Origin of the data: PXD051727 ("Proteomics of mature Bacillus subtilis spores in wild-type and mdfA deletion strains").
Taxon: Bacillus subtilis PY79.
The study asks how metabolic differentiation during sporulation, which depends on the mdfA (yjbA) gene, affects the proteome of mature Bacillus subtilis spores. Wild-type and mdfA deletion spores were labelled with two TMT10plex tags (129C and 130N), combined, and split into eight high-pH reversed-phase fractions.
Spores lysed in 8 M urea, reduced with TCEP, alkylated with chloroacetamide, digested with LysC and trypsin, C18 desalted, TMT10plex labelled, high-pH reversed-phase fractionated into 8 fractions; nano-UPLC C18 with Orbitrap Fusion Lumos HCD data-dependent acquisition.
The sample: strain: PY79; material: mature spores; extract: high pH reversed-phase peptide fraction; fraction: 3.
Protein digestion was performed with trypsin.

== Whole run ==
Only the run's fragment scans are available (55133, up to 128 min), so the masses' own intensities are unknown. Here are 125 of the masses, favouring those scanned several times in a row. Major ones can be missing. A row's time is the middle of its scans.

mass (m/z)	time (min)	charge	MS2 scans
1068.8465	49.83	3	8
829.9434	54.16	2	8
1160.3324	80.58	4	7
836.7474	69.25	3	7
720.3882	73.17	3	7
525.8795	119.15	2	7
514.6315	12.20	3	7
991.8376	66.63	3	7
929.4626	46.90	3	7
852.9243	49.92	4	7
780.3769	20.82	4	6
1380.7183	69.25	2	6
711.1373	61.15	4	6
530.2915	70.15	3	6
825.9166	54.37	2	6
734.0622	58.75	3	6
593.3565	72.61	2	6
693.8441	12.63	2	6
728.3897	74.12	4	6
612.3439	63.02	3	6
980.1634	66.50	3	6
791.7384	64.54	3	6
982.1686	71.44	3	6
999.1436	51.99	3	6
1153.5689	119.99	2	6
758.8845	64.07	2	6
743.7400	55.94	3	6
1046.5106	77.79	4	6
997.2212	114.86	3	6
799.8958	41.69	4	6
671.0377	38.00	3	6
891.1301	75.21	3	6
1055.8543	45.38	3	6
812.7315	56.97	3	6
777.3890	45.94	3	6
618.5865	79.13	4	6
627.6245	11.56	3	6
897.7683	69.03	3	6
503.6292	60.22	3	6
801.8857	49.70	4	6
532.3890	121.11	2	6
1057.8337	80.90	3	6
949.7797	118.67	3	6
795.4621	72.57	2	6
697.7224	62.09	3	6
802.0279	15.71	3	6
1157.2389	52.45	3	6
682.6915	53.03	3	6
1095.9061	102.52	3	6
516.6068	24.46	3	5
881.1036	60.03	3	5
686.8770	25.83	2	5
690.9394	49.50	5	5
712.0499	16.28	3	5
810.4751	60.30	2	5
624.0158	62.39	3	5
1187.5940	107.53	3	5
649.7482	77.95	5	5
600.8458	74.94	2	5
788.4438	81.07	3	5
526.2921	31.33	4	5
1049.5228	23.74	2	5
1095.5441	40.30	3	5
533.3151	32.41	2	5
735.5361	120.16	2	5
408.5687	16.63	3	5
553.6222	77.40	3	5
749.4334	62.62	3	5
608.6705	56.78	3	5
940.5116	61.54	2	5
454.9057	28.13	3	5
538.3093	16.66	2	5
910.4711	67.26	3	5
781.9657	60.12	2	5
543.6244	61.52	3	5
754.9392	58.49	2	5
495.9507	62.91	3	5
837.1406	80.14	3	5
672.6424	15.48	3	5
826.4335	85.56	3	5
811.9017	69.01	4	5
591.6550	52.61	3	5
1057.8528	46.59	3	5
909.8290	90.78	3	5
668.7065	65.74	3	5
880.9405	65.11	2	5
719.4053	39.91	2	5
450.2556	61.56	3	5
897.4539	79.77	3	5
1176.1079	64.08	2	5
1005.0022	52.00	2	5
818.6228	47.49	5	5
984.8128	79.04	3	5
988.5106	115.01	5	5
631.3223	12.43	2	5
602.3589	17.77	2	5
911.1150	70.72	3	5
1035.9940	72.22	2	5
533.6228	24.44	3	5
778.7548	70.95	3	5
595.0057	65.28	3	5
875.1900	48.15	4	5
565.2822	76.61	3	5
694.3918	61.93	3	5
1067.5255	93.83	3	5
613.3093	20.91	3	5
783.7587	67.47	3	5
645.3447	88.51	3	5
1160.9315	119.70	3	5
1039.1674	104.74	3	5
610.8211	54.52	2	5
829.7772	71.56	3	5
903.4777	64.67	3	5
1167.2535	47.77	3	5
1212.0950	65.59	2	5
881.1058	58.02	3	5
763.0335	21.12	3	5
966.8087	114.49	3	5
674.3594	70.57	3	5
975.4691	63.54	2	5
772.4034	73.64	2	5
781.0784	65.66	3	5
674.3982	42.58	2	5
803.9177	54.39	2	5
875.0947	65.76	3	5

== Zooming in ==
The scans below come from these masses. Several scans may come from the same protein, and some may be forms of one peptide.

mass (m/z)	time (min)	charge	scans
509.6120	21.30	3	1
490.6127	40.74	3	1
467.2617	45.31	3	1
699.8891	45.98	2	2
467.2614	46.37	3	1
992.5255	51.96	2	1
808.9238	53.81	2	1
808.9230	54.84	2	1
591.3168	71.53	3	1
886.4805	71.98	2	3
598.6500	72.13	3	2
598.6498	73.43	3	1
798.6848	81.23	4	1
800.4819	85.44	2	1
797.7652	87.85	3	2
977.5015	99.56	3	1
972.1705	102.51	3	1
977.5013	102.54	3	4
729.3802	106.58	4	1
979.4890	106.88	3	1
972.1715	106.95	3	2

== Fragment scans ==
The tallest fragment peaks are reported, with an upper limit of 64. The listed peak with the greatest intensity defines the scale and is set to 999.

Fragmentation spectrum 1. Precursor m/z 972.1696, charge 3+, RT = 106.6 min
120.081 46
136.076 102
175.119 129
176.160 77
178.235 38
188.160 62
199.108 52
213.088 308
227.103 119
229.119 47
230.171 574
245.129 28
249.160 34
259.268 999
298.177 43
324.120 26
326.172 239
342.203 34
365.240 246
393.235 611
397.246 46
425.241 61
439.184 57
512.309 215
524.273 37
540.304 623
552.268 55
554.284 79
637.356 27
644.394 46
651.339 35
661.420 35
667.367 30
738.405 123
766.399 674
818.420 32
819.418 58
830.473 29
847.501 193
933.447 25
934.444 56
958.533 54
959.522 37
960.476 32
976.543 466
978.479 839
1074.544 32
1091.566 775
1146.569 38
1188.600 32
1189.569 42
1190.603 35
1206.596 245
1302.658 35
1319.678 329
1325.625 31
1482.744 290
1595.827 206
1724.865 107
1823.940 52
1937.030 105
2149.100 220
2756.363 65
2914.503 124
Fragment matches:
- 978.479: b6
- 1091.566: b7
- 766.399: b4
- 540.304: b2
- 393.235: b1
- 230.171: cleaved tag
- 976.543: y5
- 1319.678: b9
- 213.088: int. PD
- 1482.744: y9
- 365.240: a1
- 1206.596: y7
- 326.172: int. PDL
- 2149.100: y15
- 512.309: a2
- 1595.827: b11
- 847.501: y4
- 175.119: y1
- 2914.503: parent
- 738.405: a4
- 227.103: int. PE
- 1724.865: y11
- 1937.030: y13
- 136.076: imm(Y)
- 554.284: int. PDLVE
- 425.241: int. PDLV
- 439.184: int. PEPD
- 552.268: int. PEPDL
- 958.533: y5-18
- 199.108: int. PE-28
- 1823.940: b13
- 229.119: int. DL
- 120.081: imm(F)
- 644.394: y3-17
- 1189.569: y7-17
- 959.522: y5-17
- 1302.658: y8-17
- 651.339: y8-18^2+
- 661.420: y3
- 342.203: int. LVE
- 1074.544: y6-17
- 960.476: b6-18
- 667.367: int. PDLVEL
- 830.473: y4-17
- 245.129: int. FP
- 637.356: b3
Suggested sequence: [TMT6plex]-YFPEPDLVELYIDDEWK[TMT6plex]ER
Estimated confidence: near certain

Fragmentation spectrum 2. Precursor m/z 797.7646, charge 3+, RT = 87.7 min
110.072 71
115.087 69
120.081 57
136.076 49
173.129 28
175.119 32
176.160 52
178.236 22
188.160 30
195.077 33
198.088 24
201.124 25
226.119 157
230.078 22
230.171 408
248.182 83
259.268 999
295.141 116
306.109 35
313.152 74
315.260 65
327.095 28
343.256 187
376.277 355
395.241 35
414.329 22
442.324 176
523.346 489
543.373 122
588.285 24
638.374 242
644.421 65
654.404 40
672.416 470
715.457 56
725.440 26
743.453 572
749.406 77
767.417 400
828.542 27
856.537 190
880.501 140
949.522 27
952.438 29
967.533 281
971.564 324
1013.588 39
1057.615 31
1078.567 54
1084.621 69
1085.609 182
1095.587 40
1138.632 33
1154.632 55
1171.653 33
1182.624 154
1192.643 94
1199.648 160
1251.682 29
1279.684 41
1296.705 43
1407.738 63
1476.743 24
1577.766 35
Fragment matches:
- 743.453: b5
- 523.346: y2
- 672.416: b4
- 230.171: cleaved tag
- 767.417: y4
- 376.277: y1
- 971.564: b7
- 967.533: y6
- 638.374: y3
- 856.537: b6
- 343.256: b1
- 1085.609: b8
- 442.324: b2
- 1199.648: b9
- 226.119: int. PQ
- 1182.624: b9-17
- 880.501: y5
- 543.373: b3
- 295.141: int. PQS-18
- 1192.643: y8
- 749.406: y4-18
- 313.152: int. PQS
- 644.421: a4
- 315.260: a1
- 1407.738: b11-17
- 120.081: imm(F)
- 715.457: a5
- 1078.567: y7-17
- 1296.705: b10
- 1279.684: b10-17
- 654.404: b4-18
- 1095.587: y7
- 1171.653: a9
- 1057.615: a8
- 173.129: int. VT-28
- 828.542: a6
- 949.522: y6-18
- 725.440: b5-18
- 201.124: int. VT
- 230.078: int. DN
- 414.329: a2
Suggested sequence: [TMT6plex]-LVTEALDNNPQSIEDFK[TMT6plex]
Estimated confidence: near certain

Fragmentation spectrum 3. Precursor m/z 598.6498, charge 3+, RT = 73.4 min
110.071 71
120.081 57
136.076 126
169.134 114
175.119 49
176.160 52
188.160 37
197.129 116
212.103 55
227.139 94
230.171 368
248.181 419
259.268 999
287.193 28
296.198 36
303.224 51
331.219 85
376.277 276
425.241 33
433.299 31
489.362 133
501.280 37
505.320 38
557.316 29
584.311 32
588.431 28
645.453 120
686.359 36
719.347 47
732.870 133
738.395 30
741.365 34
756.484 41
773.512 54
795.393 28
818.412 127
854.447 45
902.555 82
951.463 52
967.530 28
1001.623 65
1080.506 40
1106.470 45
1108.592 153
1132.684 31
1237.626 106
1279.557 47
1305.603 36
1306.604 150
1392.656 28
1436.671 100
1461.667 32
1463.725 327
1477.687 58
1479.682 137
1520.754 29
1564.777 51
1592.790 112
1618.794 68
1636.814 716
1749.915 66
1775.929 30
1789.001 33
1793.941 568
Fragment matches: no assignments
Suggested sequence: no peptide assigned

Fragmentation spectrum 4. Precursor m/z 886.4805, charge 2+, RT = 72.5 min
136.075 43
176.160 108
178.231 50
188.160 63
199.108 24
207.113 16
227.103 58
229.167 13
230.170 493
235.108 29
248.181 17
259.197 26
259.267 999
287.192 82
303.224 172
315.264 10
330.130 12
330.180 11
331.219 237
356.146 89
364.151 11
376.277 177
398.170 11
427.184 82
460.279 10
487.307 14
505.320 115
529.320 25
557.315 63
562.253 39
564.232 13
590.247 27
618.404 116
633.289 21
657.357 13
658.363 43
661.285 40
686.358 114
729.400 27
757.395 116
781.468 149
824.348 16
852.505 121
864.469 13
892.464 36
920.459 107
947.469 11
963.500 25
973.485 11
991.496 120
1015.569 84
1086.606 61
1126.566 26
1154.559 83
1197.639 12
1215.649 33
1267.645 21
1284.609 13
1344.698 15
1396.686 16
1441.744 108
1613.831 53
Fragment matches:
- 230.170: cleaved tag
- 331.219: b1
- 376.277: y1
- 303.224: a1
- 781.468: y4
- 852.505: y5
- 991.496: b7
- 757.395: b5
- 618.404: y3
- 505.320: y2
- 686.358: b4
- 1441.744: y10
- 920.459: b6
- 356.146: int. PEE
- 1015.569: y6
- 1154.559: b8
- 427.184: int. PEEA
- 557.315: b3
- 1086.606: y7
- 227.103: int. PE
- 136.075: imm(Y)
- 658.363: a4
- 661.285: int. PEEAYA
- 892.464: a6
- 1215.649: y8
- 235.108: int. AY
- 729.400: a5
- 590.247: int. PEEAY
- 1126.566: a8
- 529.320: a3
- 963.500: a7
- 199.108: int. PE-28
- 1267.645: b9
- 207.113: int. AY-28
- 1396.686: b10
- 1344.698: y9
- 487.307: y2-18
- 1197.639: y8-18
- 330.130: int. EEA
- 398.170: int. YAY
- 364.151: int. EAY
- 973.485: b7-18
Suggested sequence: [TMT6plex]-TPEEAYAYLEK[TMT6plex]
Estimated confidence: near certain

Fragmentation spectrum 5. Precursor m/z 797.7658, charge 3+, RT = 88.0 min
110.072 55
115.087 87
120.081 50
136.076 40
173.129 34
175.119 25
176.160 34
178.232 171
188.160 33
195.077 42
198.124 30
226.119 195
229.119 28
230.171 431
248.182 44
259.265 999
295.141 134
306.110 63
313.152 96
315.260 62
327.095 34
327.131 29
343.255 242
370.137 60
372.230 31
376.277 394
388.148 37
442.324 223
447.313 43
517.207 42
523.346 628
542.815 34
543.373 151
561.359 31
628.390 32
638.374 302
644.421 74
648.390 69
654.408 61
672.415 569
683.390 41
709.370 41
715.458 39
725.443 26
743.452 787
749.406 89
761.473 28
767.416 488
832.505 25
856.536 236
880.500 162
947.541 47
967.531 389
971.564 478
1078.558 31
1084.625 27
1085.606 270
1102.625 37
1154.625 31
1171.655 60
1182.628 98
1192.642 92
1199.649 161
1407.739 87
The same precursor as scan 2 and at about the same time. The peaks in common include that scan's b9, y1, y2, y3, y4, y5, y6 and y8.
Fragment matches:
- 743.452: b5
- 523.346: y2
- 672.415: b4
- 767.416: y4
- 971.564: b7
- 230.171: cleaved tag
- 376.277: y1
- 967.531: y6
- 638.374: y3
- 1085.606: b8
- 343.255: b1
- 856.536: b6
- 442.324: b2
- 226.119: int. PQ
- 880.500: y5
- 1199.649: b9
- 543.373: b3
- 295.141: int. PQS-18
- 1182.628: b9-17
- 313.152: int. PQS
- 1192.642: y8
- 749.406: y4-18
- 1407.739: b11-17
- 644.421: a4
- 315.260: a1
- 654.408: b4-18
- 1171.655: a9
- 120.081: imm(F)
- 715.458: a5
- 1078.558: y7-17
- 198.124: int. PQ-28
- 229.119: int. LD
- 725.443: b5-18
Suggested sequence: [TMT6plex]-LVTEALDNNPQSIEDFK[TMT6plex]
Estimated confidence: near certain

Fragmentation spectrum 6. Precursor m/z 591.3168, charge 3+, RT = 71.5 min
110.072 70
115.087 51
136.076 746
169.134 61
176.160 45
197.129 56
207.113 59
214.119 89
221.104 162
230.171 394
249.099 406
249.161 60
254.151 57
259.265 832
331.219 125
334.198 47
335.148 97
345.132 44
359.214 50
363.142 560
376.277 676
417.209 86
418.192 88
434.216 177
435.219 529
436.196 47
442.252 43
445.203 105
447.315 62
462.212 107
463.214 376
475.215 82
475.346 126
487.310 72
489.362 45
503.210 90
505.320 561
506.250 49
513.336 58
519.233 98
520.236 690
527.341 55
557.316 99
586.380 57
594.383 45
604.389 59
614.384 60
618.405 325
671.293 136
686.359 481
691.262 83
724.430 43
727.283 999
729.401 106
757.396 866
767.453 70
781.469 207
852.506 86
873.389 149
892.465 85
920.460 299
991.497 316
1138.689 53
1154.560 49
The same neutral mass as scan 4, at another charge. The peaks in common include scan 4's b6, b7, b8, y1, y2, y3, y4 and y5.
Fragment matches:
- 757.396: b5
- 136.076: imm(Y)
- 376.277: y1
- 505.320: y2
- 686.359: b4
- 230.171: cleaved tag
- 618.405: y3
- 991.497: b7
- 920.460: b6
- 781.469: y4
- 331.219: b1
- 729.401: a5
- 557.316: b3
- 852.506: y5
- 892.465: a6
- 487.310: y2-18
- 1154.560: b8
Suggested sequence: [TMT6plex]-TPEEAYAYLEK[TMT6plex]
Estimated confidence: very likely

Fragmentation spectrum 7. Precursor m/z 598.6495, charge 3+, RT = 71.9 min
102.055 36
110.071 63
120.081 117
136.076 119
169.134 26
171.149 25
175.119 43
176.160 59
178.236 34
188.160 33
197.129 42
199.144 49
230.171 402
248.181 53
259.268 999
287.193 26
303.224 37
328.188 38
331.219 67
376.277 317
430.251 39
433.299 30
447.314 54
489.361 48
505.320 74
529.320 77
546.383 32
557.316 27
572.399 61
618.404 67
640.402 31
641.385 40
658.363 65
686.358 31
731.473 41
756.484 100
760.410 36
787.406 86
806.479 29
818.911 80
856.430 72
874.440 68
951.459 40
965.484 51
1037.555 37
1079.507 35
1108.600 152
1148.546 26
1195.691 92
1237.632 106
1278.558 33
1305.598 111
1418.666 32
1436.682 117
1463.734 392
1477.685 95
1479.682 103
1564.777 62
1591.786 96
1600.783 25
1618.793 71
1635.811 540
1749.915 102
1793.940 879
Fragment matches: no assignments
Suggested sequence: no peptide assigned

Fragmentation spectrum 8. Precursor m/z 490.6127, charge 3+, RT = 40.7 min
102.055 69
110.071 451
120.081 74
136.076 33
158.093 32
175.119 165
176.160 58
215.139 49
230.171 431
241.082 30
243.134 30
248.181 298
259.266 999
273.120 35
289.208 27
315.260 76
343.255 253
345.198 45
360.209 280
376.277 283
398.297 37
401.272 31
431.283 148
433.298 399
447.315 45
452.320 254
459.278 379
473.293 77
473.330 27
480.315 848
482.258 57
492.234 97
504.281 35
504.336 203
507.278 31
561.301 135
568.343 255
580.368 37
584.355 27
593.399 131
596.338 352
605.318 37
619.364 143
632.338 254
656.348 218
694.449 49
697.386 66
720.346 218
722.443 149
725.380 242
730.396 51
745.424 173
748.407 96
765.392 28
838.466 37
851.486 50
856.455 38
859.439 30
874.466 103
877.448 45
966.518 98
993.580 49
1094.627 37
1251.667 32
Fragment matches:
- 480.315: b2
- 110.071: imm(H)
- 230.171: cleaved tag
- 433.298: y2
- 376.277: y1
- 452.320: a2
- 343.255: b1
- 504.336: y3
- 722.443: b4
- 619.364: y4
- 593.399: b3
- 966.518: b6
- 748.407: y5
- 315.260: a1
- 102.055: imm(E)
- 730.396: y5-18
- 851.486: b5
- 694.449: a4
- 877.448: y6
- 859.439: y6-18
Suggested sequence: [TMT6plex]-LHLEEDAGK[TMT6plex]
Estimated confidence: very likely

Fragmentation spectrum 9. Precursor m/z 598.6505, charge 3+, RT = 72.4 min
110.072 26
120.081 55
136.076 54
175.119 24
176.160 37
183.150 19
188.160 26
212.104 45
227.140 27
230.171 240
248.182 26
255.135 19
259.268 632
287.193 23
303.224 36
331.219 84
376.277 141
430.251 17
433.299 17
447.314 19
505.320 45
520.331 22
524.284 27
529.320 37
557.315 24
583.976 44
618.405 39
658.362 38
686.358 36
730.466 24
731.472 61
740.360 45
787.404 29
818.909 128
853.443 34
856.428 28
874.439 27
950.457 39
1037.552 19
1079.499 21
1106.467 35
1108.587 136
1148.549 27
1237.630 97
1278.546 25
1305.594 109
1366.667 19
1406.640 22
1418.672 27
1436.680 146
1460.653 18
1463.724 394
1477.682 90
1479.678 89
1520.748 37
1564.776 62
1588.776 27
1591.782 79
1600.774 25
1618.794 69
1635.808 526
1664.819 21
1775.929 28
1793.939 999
Fragment matches: no assignments
Suggested sequence: no peptide assigned

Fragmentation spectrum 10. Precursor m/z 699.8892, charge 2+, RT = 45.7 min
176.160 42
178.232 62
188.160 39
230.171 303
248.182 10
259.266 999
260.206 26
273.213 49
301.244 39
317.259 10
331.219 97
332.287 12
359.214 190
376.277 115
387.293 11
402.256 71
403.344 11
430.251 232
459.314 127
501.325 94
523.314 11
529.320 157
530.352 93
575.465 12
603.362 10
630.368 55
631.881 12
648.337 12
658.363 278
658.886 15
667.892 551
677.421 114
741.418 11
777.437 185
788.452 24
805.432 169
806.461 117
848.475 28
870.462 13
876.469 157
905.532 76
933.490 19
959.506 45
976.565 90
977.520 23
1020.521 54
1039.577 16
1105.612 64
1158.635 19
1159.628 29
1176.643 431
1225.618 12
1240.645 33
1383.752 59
Fragment matches:
- 667.892: parent-64^2+
- 230.171: cleaved tag
- 658.363: b4
- 430.251: b2
- 359.214: b1
- 777.437: a5
- 805.432: b5
- 529.320: b3
- 876.469: b6
- 459.314: y2-64
- 806.461: y5-64
- 376.277: y1
- 677.421: y4-64
- 331.219: a1
- 501.325: a3
- 530.352: y3-64
- 976.565: y7-64
- 905.532: y6-64
- 402.256: a2
- 630.368: a4
- 959.506: b7-64
- 848.475: a6
- 870.462: y5
- 523.314: y2
- 741.418: y4
Suggested sequence: [TMT6plex]-EAVEFAM[Oxidation]K[TMT6plex]
Estimated confidence: near certain

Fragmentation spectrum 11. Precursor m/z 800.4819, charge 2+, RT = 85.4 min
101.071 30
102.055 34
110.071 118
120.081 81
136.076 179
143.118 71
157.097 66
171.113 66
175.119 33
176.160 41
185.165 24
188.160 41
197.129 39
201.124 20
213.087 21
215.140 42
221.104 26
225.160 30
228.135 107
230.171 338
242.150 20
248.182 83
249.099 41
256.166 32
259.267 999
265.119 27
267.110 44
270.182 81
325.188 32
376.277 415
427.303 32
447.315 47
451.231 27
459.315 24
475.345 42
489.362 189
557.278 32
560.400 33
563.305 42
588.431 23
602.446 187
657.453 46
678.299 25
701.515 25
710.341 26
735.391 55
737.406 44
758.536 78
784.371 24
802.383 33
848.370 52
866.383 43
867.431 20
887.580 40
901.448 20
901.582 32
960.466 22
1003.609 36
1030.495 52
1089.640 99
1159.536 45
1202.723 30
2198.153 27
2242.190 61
Fragment matches:
- 376.277: y1
- 230.171: cleaved tag
- 489.362: y2
- 602.446: y3
- 1089.640: y8
- 270.182: b3
- 758.536: y5
- 143.118: a2
- 171.113: b2
- 887.580: y6
- 102.055: imm(E)
- 101.071: imm(Q)
- 1202.723: y9
- 701.515: y4
Suggested sequence: GLVQISDEGVLLK[TMT6plex]
Estimated confidence: near certain

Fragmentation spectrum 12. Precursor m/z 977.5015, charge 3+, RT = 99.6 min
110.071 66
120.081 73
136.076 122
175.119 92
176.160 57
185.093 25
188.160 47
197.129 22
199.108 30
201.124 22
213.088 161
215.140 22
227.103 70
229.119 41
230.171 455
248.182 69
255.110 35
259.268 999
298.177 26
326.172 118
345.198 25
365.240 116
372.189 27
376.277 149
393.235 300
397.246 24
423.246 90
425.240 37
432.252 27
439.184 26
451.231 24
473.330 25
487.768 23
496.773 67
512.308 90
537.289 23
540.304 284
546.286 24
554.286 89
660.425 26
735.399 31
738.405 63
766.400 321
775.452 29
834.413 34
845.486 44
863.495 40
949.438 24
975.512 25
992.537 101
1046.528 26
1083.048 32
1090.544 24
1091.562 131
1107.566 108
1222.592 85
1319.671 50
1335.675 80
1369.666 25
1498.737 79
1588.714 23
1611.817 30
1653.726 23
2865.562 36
Compared with scan 1, this peptide measures about 16.00 Da heavier. Recurring here: scan 1's b1, b2, b4, b7, b9 and y1. Moved by the same mass: scan 1's y4 to 863.495, y5 to 992.537, y7 to 1222.592, y9 to 1498.737.
Fragment matches:
- 230.171: cleaved tag
- 766.400: b4
- 393.235: b1
- 540.304: b2
- 213.088: int. PD
- 1091.562: b7
- 136.076: imm(Y)
- 326.172: int. PDL
- 365.240: a1
- 1107.566: y6
- 992.537: y5
- 175.119: y1
- 423.246: y4-18^2+
- 512.308: a2
- 554.286: y6^2+
- 1222.592: y7
- 1335.675: y8
- 1498.737: y9
- 120.081: imm(F)
- 227.103: int. PE
- 496.773: y5^2+
- 738.405: a4
- 1319.671: b9
- 845.486: y4-18
- 229.119: int. DL
- 863.495: y4
- 425.240: int. PDLV
- 1083.048: y15^2+
- 199.108: int. PE-28
- 1611.817: y10
- 432.252: y4^2+
- 439.184: int. PEPD
- 975.512: y5-17
- 185.093: int. PD-28
- 1090.544: y6-17
- 487.768: y5-18^2+
- 201.124: int. DL-28
Suggested sequence: [TMT6plex]-YFPEPDLVELYIDDEW[Oxidation]K[TMT6plex]ER
Estimated confidence: likely

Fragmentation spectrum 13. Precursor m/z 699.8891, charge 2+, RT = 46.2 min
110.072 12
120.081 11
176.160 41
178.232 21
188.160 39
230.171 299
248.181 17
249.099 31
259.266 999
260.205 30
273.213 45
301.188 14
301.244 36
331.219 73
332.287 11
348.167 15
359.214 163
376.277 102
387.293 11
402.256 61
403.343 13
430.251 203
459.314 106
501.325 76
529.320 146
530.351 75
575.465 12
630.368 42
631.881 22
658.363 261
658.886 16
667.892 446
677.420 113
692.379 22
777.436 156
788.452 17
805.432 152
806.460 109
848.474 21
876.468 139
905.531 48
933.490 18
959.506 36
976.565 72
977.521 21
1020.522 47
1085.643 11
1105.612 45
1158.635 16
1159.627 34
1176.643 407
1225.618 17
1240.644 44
The same precursor as scan 10. Recurring here: that scan's b1, b2, b3, b4, b5, b6 and y1.
Fragment matches:
- 667.892: parent-64^2+
- 230.171: cleaved tag
- 658.363: b4
- 430.251: b2
- 359.214: b1
- 777.436: a5
- 805.432: b5
- 529.320: b3
- 876.468: b6
- 677.420: y4-64
- 806.460: y5-64
- 459.314: y2-64
- 376.277: y1
- 501.325: a3
- 530.351: y3-64
- 331.219: a1
- 976.565: y7-64
- 402.256: a2
- 905.531: y6-64
- 630.368: a4
- 959.506: b7-64
- 848.474: a6
- 120.081: imm(F)
Suggested sequence: [TMT6plex]-EAVEFAM[Oxidation]K[TMT6plex]
Estimated confidence: near certain

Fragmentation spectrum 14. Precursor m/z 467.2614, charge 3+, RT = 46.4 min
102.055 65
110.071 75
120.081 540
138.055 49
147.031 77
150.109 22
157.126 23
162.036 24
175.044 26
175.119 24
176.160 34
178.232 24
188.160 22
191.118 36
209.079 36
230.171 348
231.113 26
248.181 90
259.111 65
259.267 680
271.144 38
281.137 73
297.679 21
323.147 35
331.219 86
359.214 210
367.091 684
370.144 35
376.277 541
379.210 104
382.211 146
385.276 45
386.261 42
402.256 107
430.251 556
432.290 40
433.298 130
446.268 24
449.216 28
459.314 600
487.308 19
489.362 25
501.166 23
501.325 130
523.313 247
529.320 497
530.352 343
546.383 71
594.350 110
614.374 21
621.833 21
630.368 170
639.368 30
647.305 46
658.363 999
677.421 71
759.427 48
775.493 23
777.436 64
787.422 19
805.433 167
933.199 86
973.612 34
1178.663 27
Fragment matches:
- 658.363: b4
- 459.314: y2-64
- 430.251: b2
- 376.277: y1
- 120.081: imm(F)
- 529.320: b3
- 230.171: cleaved tag
- 530.352: y3-64
- 523.313: y2
- 359.214: b1
- 630.368: a4
- 805.433: b5
- 501.325: a3
- 594.350: y3
- 402.256: a2
- 331.219: a1
- 677.421: y4-64
- 102.055: imm(E)
- 777.436: a5
- 297.679: y3^2+
- 787.422: b5-18
Suggested sequence: [TMT6plex]-EAVEFAM[Oxidation]K[TMT6plex] via the M+1 peak
Estimated confidence: near certain

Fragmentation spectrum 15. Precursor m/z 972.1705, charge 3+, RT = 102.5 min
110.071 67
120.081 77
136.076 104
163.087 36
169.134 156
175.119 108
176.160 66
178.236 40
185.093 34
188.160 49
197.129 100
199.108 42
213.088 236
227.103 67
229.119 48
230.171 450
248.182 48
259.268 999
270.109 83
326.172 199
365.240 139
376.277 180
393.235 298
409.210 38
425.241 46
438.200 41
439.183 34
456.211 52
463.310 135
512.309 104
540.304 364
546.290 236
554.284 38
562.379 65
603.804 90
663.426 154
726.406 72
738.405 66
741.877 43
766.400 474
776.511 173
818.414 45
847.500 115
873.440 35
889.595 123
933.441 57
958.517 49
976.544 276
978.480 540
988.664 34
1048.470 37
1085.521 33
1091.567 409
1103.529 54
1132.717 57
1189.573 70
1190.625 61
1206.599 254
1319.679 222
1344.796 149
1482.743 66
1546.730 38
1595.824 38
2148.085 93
Same precursor as scan 1, but 4 min earlier. Shared peaks include that scan's b7, b9, b11, y1, y4, y5, y7 and y9.
Fragment matches:
- 978.480: b6
- 766.400: b4
- 230.171: cleaved tag
- 1091.567: b7
- 540.304: b2
- 393.235: b1
- 976.544: y5
- 1206.599: y7
- 213.088: int. PD
- 546.290: y6^2+
- 1319.679: b9
- 326.172: int. PDL
- 365.240: a1
- 847.500: y4
- 175.119: y1
- 512.309: a2
- 136.076: imm(Y)
- 603.804: y7^2+
- 120.081: imm(F)
- 1189.573: y7-17
- 227.103: int. PE
- 738.405: a4
- 1482.743: y9
- 1190.625: b8
- 229.119: int. DL
- 425.241: int. PDLV
- 741.877: y9^2+
- 199.108: int. PE-28
- 554.284: int. PDLVE
- 1595.824: b11
- 439.183: int. PEPD
- 185.093: int. PD-28
Suggested sequence: [TMT6plex]-YFPEPDLVELYIDDEWK[TMT6plex]ER
Estimated confidence: near certain

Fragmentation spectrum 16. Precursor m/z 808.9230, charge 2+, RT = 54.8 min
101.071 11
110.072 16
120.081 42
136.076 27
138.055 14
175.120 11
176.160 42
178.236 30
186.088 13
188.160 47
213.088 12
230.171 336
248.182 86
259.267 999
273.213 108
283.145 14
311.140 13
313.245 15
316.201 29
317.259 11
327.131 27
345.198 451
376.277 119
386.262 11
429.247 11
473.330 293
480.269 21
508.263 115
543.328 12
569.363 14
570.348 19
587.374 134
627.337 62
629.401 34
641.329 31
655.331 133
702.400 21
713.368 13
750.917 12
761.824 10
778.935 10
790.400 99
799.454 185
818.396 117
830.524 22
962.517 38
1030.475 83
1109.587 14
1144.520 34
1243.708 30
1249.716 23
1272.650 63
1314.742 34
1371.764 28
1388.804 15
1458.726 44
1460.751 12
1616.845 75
Fragment matches:
- 345.198: b1
- 230.171: cleaved tag
- 473.330: y2
- 799.454: y5
- 587.374: y3
- 655.331: b3
- 376.277: y1
- 818.396: b4
- 508.263: b2
- 790.400: a4
- 1030.475: b6
- 1616.845: parent
- 1272.650: y8
- 627.337: a3
- 120.081: imm(F)
- 962.517: y6
- 1144.520: b7
- 136.076: imm(Y)
- 327.131: int. PDN
- 702.400: y4
- 480.269: a2
- 570.348: y3-17
- 569.363: y3-18
- 283.145: int. YF-28
- 1109.587: y7
- 311.140: int. YF
- 213.088: int. PD
Suggested sequence: [TMT6plex]-N[Deamidated]YFYPDNPK[TMT6plex]
Estimated confidence: near certain

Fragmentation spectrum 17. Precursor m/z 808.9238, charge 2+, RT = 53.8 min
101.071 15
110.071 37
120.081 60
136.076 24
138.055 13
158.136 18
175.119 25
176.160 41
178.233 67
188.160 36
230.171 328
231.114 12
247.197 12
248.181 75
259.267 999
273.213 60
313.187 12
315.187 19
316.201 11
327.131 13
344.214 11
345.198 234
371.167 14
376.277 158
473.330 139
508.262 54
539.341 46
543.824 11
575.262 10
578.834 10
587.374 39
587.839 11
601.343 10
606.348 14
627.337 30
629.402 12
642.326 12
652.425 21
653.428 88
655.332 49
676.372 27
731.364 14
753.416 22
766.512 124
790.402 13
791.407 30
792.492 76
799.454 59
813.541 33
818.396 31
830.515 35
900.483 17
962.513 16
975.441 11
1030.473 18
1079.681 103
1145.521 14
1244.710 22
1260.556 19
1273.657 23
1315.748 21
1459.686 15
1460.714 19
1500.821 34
Same precursor as scan 16. The peaks in common include scan 16's b3, b4, b6, y1, y2, y3, y5 and y6.
Fragment matches:
- 230.171: cleaved tag
- 345.198: b1
- 376.277: y1
- 473.330: y2
- 120.081: imm(F)
- 799.454: y5
- 508.262: b2
- 655.332: b3
- 587.374: y3
- 818.396: b4
- 627.337: a3
- 136.076: imm(Y)
- 1030.473: b6
- 962.513: y6
- 790.402: a4
- 327.131: int. PDN
Suggested sequence: [TMT6plex]-N[Deamidated]YFYPDNPK[TMT6plex]
Estimated confidence: near certain

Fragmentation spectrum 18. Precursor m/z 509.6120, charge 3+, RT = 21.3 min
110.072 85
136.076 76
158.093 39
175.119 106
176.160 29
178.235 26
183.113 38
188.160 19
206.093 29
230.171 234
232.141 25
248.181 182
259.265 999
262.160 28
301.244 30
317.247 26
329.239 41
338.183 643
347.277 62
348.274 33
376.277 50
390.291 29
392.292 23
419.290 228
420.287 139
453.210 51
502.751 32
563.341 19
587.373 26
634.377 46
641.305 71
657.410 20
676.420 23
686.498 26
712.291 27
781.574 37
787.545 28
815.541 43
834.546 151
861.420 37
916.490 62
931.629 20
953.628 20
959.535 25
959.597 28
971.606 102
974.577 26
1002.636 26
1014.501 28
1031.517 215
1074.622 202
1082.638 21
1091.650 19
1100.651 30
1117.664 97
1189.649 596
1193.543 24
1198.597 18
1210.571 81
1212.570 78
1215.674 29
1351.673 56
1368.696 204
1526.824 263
Fragment matches:
- 338.183: y2
- 1189.649: b7
- 1526.824: parent
- 230.171: cleaved tag
- 1074.622: b6
- 175.119: y1
- 136.076: imm(Y)
- 453.210: y3
- 815.541: b3
- 329.239: b1
- 158.093: y1-17
- 301.244: a1
- 959.597: b5
- 787.545: a3
- 712.291: y6
- 686.498: b2
- 1198.597: y8
Suggested sequence: [TMT6plex]-VK[TMT6plex]EGSDDYR
Estimated confidence: near certain

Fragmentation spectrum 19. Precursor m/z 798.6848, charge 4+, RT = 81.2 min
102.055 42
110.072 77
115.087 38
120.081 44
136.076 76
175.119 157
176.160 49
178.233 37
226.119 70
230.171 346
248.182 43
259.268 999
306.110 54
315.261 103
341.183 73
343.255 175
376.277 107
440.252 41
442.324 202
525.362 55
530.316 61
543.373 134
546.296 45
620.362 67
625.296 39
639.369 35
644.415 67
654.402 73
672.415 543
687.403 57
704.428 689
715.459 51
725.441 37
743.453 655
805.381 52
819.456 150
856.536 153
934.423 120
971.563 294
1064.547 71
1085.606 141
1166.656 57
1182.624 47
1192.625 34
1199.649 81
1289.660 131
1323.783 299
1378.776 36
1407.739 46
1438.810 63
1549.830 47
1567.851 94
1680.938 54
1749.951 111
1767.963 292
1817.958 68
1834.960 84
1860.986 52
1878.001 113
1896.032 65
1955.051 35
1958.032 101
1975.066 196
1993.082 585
Against scan 5, this peptide measures about 800.43 Da heavier. The peaks in common include that scan's b2, b3, b4, b5, b6, b7, b8 and b9. Moved by the same mass: that scan's y2 to 1323.783 (y7 here), y3 to 1438.810 (y8 here), y4 to 1567.851 (y9 here), y5 to 1680.938 (y10 here), y6 to 1767.963 (y11 here).
Fragment matches:
- 704.428: y4
- 743.453: b5
- 1993.082: y13
- 672.415: b4
- 230.171: cleaved tag
- 1323.783: y7
- 971.563: b7
- 1767.963: y11
- 442.324: b2
- 1975.066: y13-18
- 343.255: b1
- 175.119: y1
- 856.536: b6
- 819.456: y5
- 1085.606: b8
- 543.373: b3
- 1749.951: y11-18
- 315.261: a1
- 1567.851: y9
- 1199.649: b9
- 654.402: b4-18
- 226.119: int. PQ
- 620.362: int. DFK[TMT6plex]
- 644.415: a4
- 1896.032: y12
- 1438.810: y8
- 530.316: int. K[TMT6plex]N[Deamidated]G
- 687.403: y4-17
- 525.362: b3-18
- 1680.938: y10
- 715.459: a5
- 1549.830: y9-18
- 1182.624: b9-17
- 1407.739: b11-17
- 120.081: imm(F)
- 102.055: imm(E)
- 725.441: b5-18
Suggested sequence: [TMT6plex]-LVTEALDNNPQSIEDFK[TMT6plex]N[Deamidated]GK[TMT6plex]DR
Estimated confidence: near certain

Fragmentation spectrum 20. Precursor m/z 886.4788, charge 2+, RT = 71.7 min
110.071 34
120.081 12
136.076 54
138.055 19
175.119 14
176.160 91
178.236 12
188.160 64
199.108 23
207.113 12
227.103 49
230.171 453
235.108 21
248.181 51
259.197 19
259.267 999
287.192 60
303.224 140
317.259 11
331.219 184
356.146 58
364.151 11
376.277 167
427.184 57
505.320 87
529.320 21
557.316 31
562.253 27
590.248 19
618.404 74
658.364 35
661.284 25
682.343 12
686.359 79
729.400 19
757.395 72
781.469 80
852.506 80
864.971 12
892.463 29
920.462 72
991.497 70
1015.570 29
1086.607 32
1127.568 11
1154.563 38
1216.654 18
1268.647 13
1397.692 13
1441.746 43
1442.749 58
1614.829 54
The same precursor as scan 4. The peaks in common include that scan's y1, y2, y3, y4, y5, y6, y7 and y10.
Fragment matches:
- 230.171: cleaved tag
- 331.219: b1
- 376.277: y1
- 303.224: a1
- 505.320: y2
- 781.469: y4
- 852.506: y5
- 686.359: b4
- 618.404: y3
- 920.462: b6
- 757.395: b5
- 991.497: b7
- 1442.749: y10 13C
- 356.146: int. PEE
- 427.184: int. PEEA
- 136.076: imm(Y)
- 1441.746: y10
- 1154.563: b8
- 658.364: a4
- 1086.607: y7
- 557.316: b3
- 1015.570: y6
- 892.463: a6
- 661.284: int. PEEAYA
- 529.320: a3
- 729.400: a5
- 590.248: int. PEEAY
- 364.151: int. EAY
Suggested sequence: [TMT6plex]-TPEEAYAYLEK[TMT6plex]
Estimated confidence: near certain

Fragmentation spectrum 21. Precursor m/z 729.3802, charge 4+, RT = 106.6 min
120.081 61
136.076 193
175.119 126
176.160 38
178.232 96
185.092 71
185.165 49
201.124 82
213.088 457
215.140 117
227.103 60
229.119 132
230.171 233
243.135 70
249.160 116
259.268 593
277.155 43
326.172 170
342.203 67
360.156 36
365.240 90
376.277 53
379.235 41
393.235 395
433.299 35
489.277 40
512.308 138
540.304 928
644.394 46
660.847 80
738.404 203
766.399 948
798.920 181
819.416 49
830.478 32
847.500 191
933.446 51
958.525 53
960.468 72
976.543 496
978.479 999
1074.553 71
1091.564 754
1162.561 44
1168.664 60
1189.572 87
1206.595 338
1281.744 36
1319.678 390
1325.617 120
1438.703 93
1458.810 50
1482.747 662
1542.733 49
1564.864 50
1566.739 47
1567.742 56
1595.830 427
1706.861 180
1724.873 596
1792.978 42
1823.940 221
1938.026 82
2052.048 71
The same neutral mass as scan 15, at another charge, but 4 min later. Shared peaks include scan 15's b7, b9, b11, y1, y4, y5, y7 and y9.
Fragment matches:
- 978.479: b6
- 766.399: b4
- 540.304: b2
- 1091.564: b7
- 1482.747: y9
- 1724.873: y11
- 976.543: y5
- 213.088: int. PD
- 1595.830: b11
- 393.235: b1
- 1319.678: b9
- 1206.595: y7
- 230.171: cleaved tag
- 1823.940: b13
- 738.404: a4
- 136.076: imm(Y)
- 847.500: y4
- 1706.861: y11-18
- 326.172: int. PDL
- 512.308: a2
- 229.119: int. DL
- 175.119: y1
- 215.140: int. EL-28
- 249.160: int. LY-28
- 365.240: a1
- 1189.572: y7-17
- 201.124: int. DL-28
- 960.468: b6-18
- 1074.553: y6-17
- 2052.048: y14
- 185.092: int. PD-28
- 243.135: int. EL
- 342.203: int. LVE
- 120.081: imm(F)
- 227.103: int. PE
- 958.525: y5-18
- 644.394: y3-17
- 277.155: int. LY
- 830.478: y4-17
Suggested sequence: [TMT6plex]-YFPEPDLVELYIDDEWK[TMT6plex]ER
Estimated confidence: near certain

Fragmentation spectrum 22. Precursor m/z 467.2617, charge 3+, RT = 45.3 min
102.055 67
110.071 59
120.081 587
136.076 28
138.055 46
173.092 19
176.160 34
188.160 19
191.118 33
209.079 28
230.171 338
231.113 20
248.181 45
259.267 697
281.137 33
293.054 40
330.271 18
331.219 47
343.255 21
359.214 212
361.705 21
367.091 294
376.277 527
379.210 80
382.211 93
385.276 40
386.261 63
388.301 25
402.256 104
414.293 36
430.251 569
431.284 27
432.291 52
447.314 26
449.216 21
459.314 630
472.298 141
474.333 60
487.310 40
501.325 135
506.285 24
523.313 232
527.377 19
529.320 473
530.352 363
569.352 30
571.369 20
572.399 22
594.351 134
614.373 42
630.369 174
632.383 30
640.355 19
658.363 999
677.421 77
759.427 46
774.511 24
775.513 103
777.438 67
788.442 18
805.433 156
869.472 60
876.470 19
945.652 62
Fragment matches:
- 658.363: b4
- 459.314: y2-64
- 120.081: imm(F)
- 430.251: b2
- 376.277: y1
- 529.320: b3
- 530.352: y3-64
- 230.171: cleaved tag
- 523.313: y2
- 359.214: b1
- 630.369: a4
- 805.433: b5
- 501.325: a3
- 594.351: y3
- 402.256: a2
- 677.421: y4-64
- 777.438: a5
- 102.055: imm(E)
- 331.219: a1
- 506.285: y2-17
- 876.470: b6
- 640.355: b4-18
Suggested sequence: [TMT6plex]-EAVEFAM[Oxidation]K[TMT6plex] via the M+1 peak
Estimated confidence: near certain

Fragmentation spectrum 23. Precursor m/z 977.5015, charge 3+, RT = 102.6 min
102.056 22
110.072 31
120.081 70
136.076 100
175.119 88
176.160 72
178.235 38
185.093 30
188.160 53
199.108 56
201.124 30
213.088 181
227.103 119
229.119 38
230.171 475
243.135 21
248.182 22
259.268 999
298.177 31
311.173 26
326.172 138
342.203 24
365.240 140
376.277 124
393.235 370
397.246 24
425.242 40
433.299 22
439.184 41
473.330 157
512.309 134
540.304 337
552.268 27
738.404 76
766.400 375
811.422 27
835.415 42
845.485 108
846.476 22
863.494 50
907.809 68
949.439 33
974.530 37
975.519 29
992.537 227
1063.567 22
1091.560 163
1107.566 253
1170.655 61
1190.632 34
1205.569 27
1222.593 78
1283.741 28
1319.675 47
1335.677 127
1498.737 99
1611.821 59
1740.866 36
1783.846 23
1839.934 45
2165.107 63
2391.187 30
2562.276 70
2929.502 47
Compared with scan 21, this peptide measures about 15.99 Da heavier. Recurring here: that scan's b1, b2, b4, b7, b9 and y1. Moved by the same mass: scan 21's y4 to 863.494, y5 to 992.537, y7 to 1222.593, y9 to 1498.737, y11 to 1740.866.
Fragment matches:
- 230.171: cleaved tag
- 766.400: b4
- 393.235: b1
- 540.304: b2
- 1107.566: y6
- 992.537: y5
- 213.088: int. PD
- 1091.560: b7
- 365.240: a1
- 326.172: int. PDL
- 512.309: a2
- 1335.677: y8
- 227.103: int. PE
- 845.485: y4-18
- 136.076: imm(Y)
- 1498.737: y9
- 175.119: y1
- 1222.593: y7
- 738.404: a4
- 120.081: imm(F)
- 2165.107: y15
- 1611.821: y10
- 199.108: int. PE-28
- 863.494: y4
- 1319.675: b9
- 1839.934: y12
- 439.184: int. PEPD
- 425.242: int. PDLV
- 229.119: int. DL
- 974.530: y5-18
- 1740.866: y11
- 1190.632: b8
- 201.124: int. DL-28
- 185.093: int. PD-28
- 2391.187: y17
- 975.519: y5-17
- 552.268: int. PEPDL
- 1205.569: y7-17
- 342.203: int. LVE
- 846.476: y4-17
- 102.056: imm(E)
- 1063.567: a7
- 243.135: int. EL
Suggested sequence: [TMT6plex]-YFPEPDLVELYIDDEW[Oxidation]K[TMT6plex]ER
Estimated confidence: likely

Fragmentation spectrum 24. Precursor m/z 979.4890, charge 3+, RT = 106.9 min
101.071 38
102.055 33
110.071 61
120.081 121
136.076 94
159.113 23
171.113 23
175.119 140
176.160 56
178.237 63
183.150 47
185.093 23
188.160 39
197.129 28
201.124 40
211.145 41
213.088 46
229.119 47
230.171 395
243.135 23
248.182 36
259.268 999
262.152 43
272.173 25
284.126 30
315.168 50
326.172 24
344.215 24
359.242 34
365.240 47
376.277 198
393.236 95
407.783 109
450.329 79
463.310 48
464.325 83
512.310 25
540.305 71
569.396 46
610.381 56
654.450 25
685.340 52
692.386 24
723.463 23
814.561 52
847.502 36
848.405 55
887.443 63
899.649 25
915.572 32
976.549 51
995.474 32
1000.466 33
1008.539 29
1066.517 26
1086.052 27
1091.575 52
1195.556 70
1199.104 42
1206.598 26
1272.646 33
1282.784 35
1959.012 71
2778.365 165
Against scan 21, the neutral mass is about 21.95 Da heavier. Recurring here: scan 21's b1, b2, b7, y1, y4, y5 and y7.
Fragment matches:
- 230.171: cleaved tag
- 175.119: y1
- 120.081: imm(F)
- 393.236: b1
- 136.076: imm(Y)
- 540.305: b2
- 1959.012: y13
- 1091.575: b7
- 976.549: y5
- 365.240: a1
- 1199.104: y17^2+
- 847.502: y4
- 102.055: imm(E)
- 1272.646: y18^2+
- 1086.052: y15^2+
- 1206.598: y7
- 512.310: a2
- 326.172: int. PDL
Suggested sequence: [TMT6plex]-YFPEPDLVELYIDDEWK[TMT6plex]ER, carrying a sodium ion in place of a proton (+21.982 Da) at an undetermined site
Estimated confidence: very likely

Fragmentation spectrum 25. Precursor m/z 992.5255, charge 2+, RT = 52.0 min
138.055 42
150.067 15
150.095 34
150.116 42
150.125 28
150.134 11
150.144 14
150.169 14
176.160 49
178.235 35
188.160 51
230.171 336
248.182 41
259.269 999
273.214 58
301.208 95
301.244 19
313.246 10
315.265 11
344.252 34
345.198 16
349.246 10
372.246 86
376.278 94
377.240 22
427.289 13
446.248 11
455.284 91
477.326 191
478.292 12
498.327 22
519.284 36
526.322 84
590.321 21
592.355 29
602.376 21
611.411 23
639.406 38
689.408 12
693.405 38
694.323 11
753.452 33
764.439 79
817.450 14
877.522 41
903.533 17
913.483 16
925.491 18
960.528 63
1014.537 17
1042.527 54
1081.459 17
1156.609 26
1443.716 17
Fragment matches:
- 230.171: cleaved tag
- 477.326: y2
- 301.208: b1
- 376.278: y1
- 455.284: b3-64
- 372.246: b2
- 526.322: b4-64
- 764.439: y5
- 273.214: a1
- 1042.527: b8-64
- 877.522: y6
- 639.406: b5-64
- 693.405: y4
- 519.284: b3
- 344.252: a2
- 753.452: b6-64
- 592.355: y3
- 590.321: b4
- 913.483: b7-64
- 817.450: b6
Suggested sequence: [TMT6plex]-AAM[Oxidation]ALNC[Carbamidomethyl]EIATDTK[TMT6plex] via the M+1 peak
Estimated confidence: near certain

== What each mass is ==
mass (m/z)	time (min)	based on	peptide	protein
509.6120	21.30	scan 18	[TMT6plex]-VK[TMT6plex]EGSDDYR	gatB
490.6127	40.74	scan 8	[TMT6plex]-LHLEEDAGK[TMT6plex]	gatB
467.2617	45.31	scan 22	[TMT6plex]-EAVEFAM[Oxidation]K[TMT6plex] via the M+1 peak	gatB
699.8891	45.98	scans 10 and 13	[TMT6plex]-EAVEFAM[Oxidation]K[TMT6plex]	gatB
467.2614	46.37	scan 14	[TMT6plex]-EAVEFAM[Oxidation]K[TMT6plex] via the M+1 peak	gatB
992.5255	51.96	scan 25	[TMT6plex]-AAM[Oxidation]ALNC[Carbamidomethyl]EIATDTK[TMT6plex] via the M+1 peak	gatB
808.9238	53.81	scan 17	[TMT6plex]-N[Deamidated]YFYPDNPK[TMT6plex]	gatB
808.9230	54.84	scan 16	[TMT6plex]-N[Deamidated]YFYPDNPK[TMT6plex]	gatB
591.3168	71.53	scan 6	[TMT6plex]-TPEEAYAYLEK[TMT6plex]	gatB
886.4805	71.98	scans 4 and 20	[TMT6plex]-TPEEAYAYLEK[TMT6plex]	gatB
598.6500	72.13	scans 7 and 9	unknown	-
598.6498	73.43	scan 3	unknown	-
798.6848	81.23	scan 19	[TMT6plex]-LVTEALDNNPQSIEDFK[TMT6plex]N[Deamidated]GK[TMT6plex]DR	gatB
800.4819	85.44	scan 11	GLVQISDEGVLLK[TMT6plex]	gatB
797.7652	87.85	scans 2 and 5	[TMT6plex]-LVTEALDNNPQSIEDFK[TMT6plex]	gatB
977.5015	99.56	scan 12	[TMT6plex]-YFPEPDLVELYIDDEW[Oxidation]K[TMT6plex]ER (uncertain)	gatB, if the peptide is right
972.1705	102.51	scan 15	[TMT6plex]-YFPEPDLVELYIDDEWK[TMT6plex]ER	gatB
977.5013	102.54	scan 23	[TMT6plex]-YFPEPDLVELYIDDEW[Oxidation]K[TMT6plex]ER (uncertain)	gatB, if the peptide is right
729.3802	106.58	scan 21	[TMT6plex]-YFPEPDLVELYIDDEWK[TMT6plex]ER	gatB
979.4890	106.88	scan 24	[TMT6plex]-YFPEPDLVELYIDDEWK[TMT6plex]ER plus a sodium ion in place of a proton (+21.982 Da), site not determined	gatB
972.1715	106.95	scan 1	[TMT6plex]-YFPEPDLVELYIDDEWK[TMT6plex]ER	gatB

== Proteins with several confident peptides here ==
- Scans 1, 2, 4, 5, 6, 8, 10, 11, 13, 14, 15, 16, 17, 18, 19, 20, 21, 22, 24 and 25: 10 peptides of Aspartyl/glutamyl-tRNA(Asn/Gln) amidotransferase subunit B (gatB, O30509). These scans cover residues 54-75, 80-88, 121-129, 160-170, 261-288 and 409-443 of its 476 residues. Scans 12 and 23 may belong here too.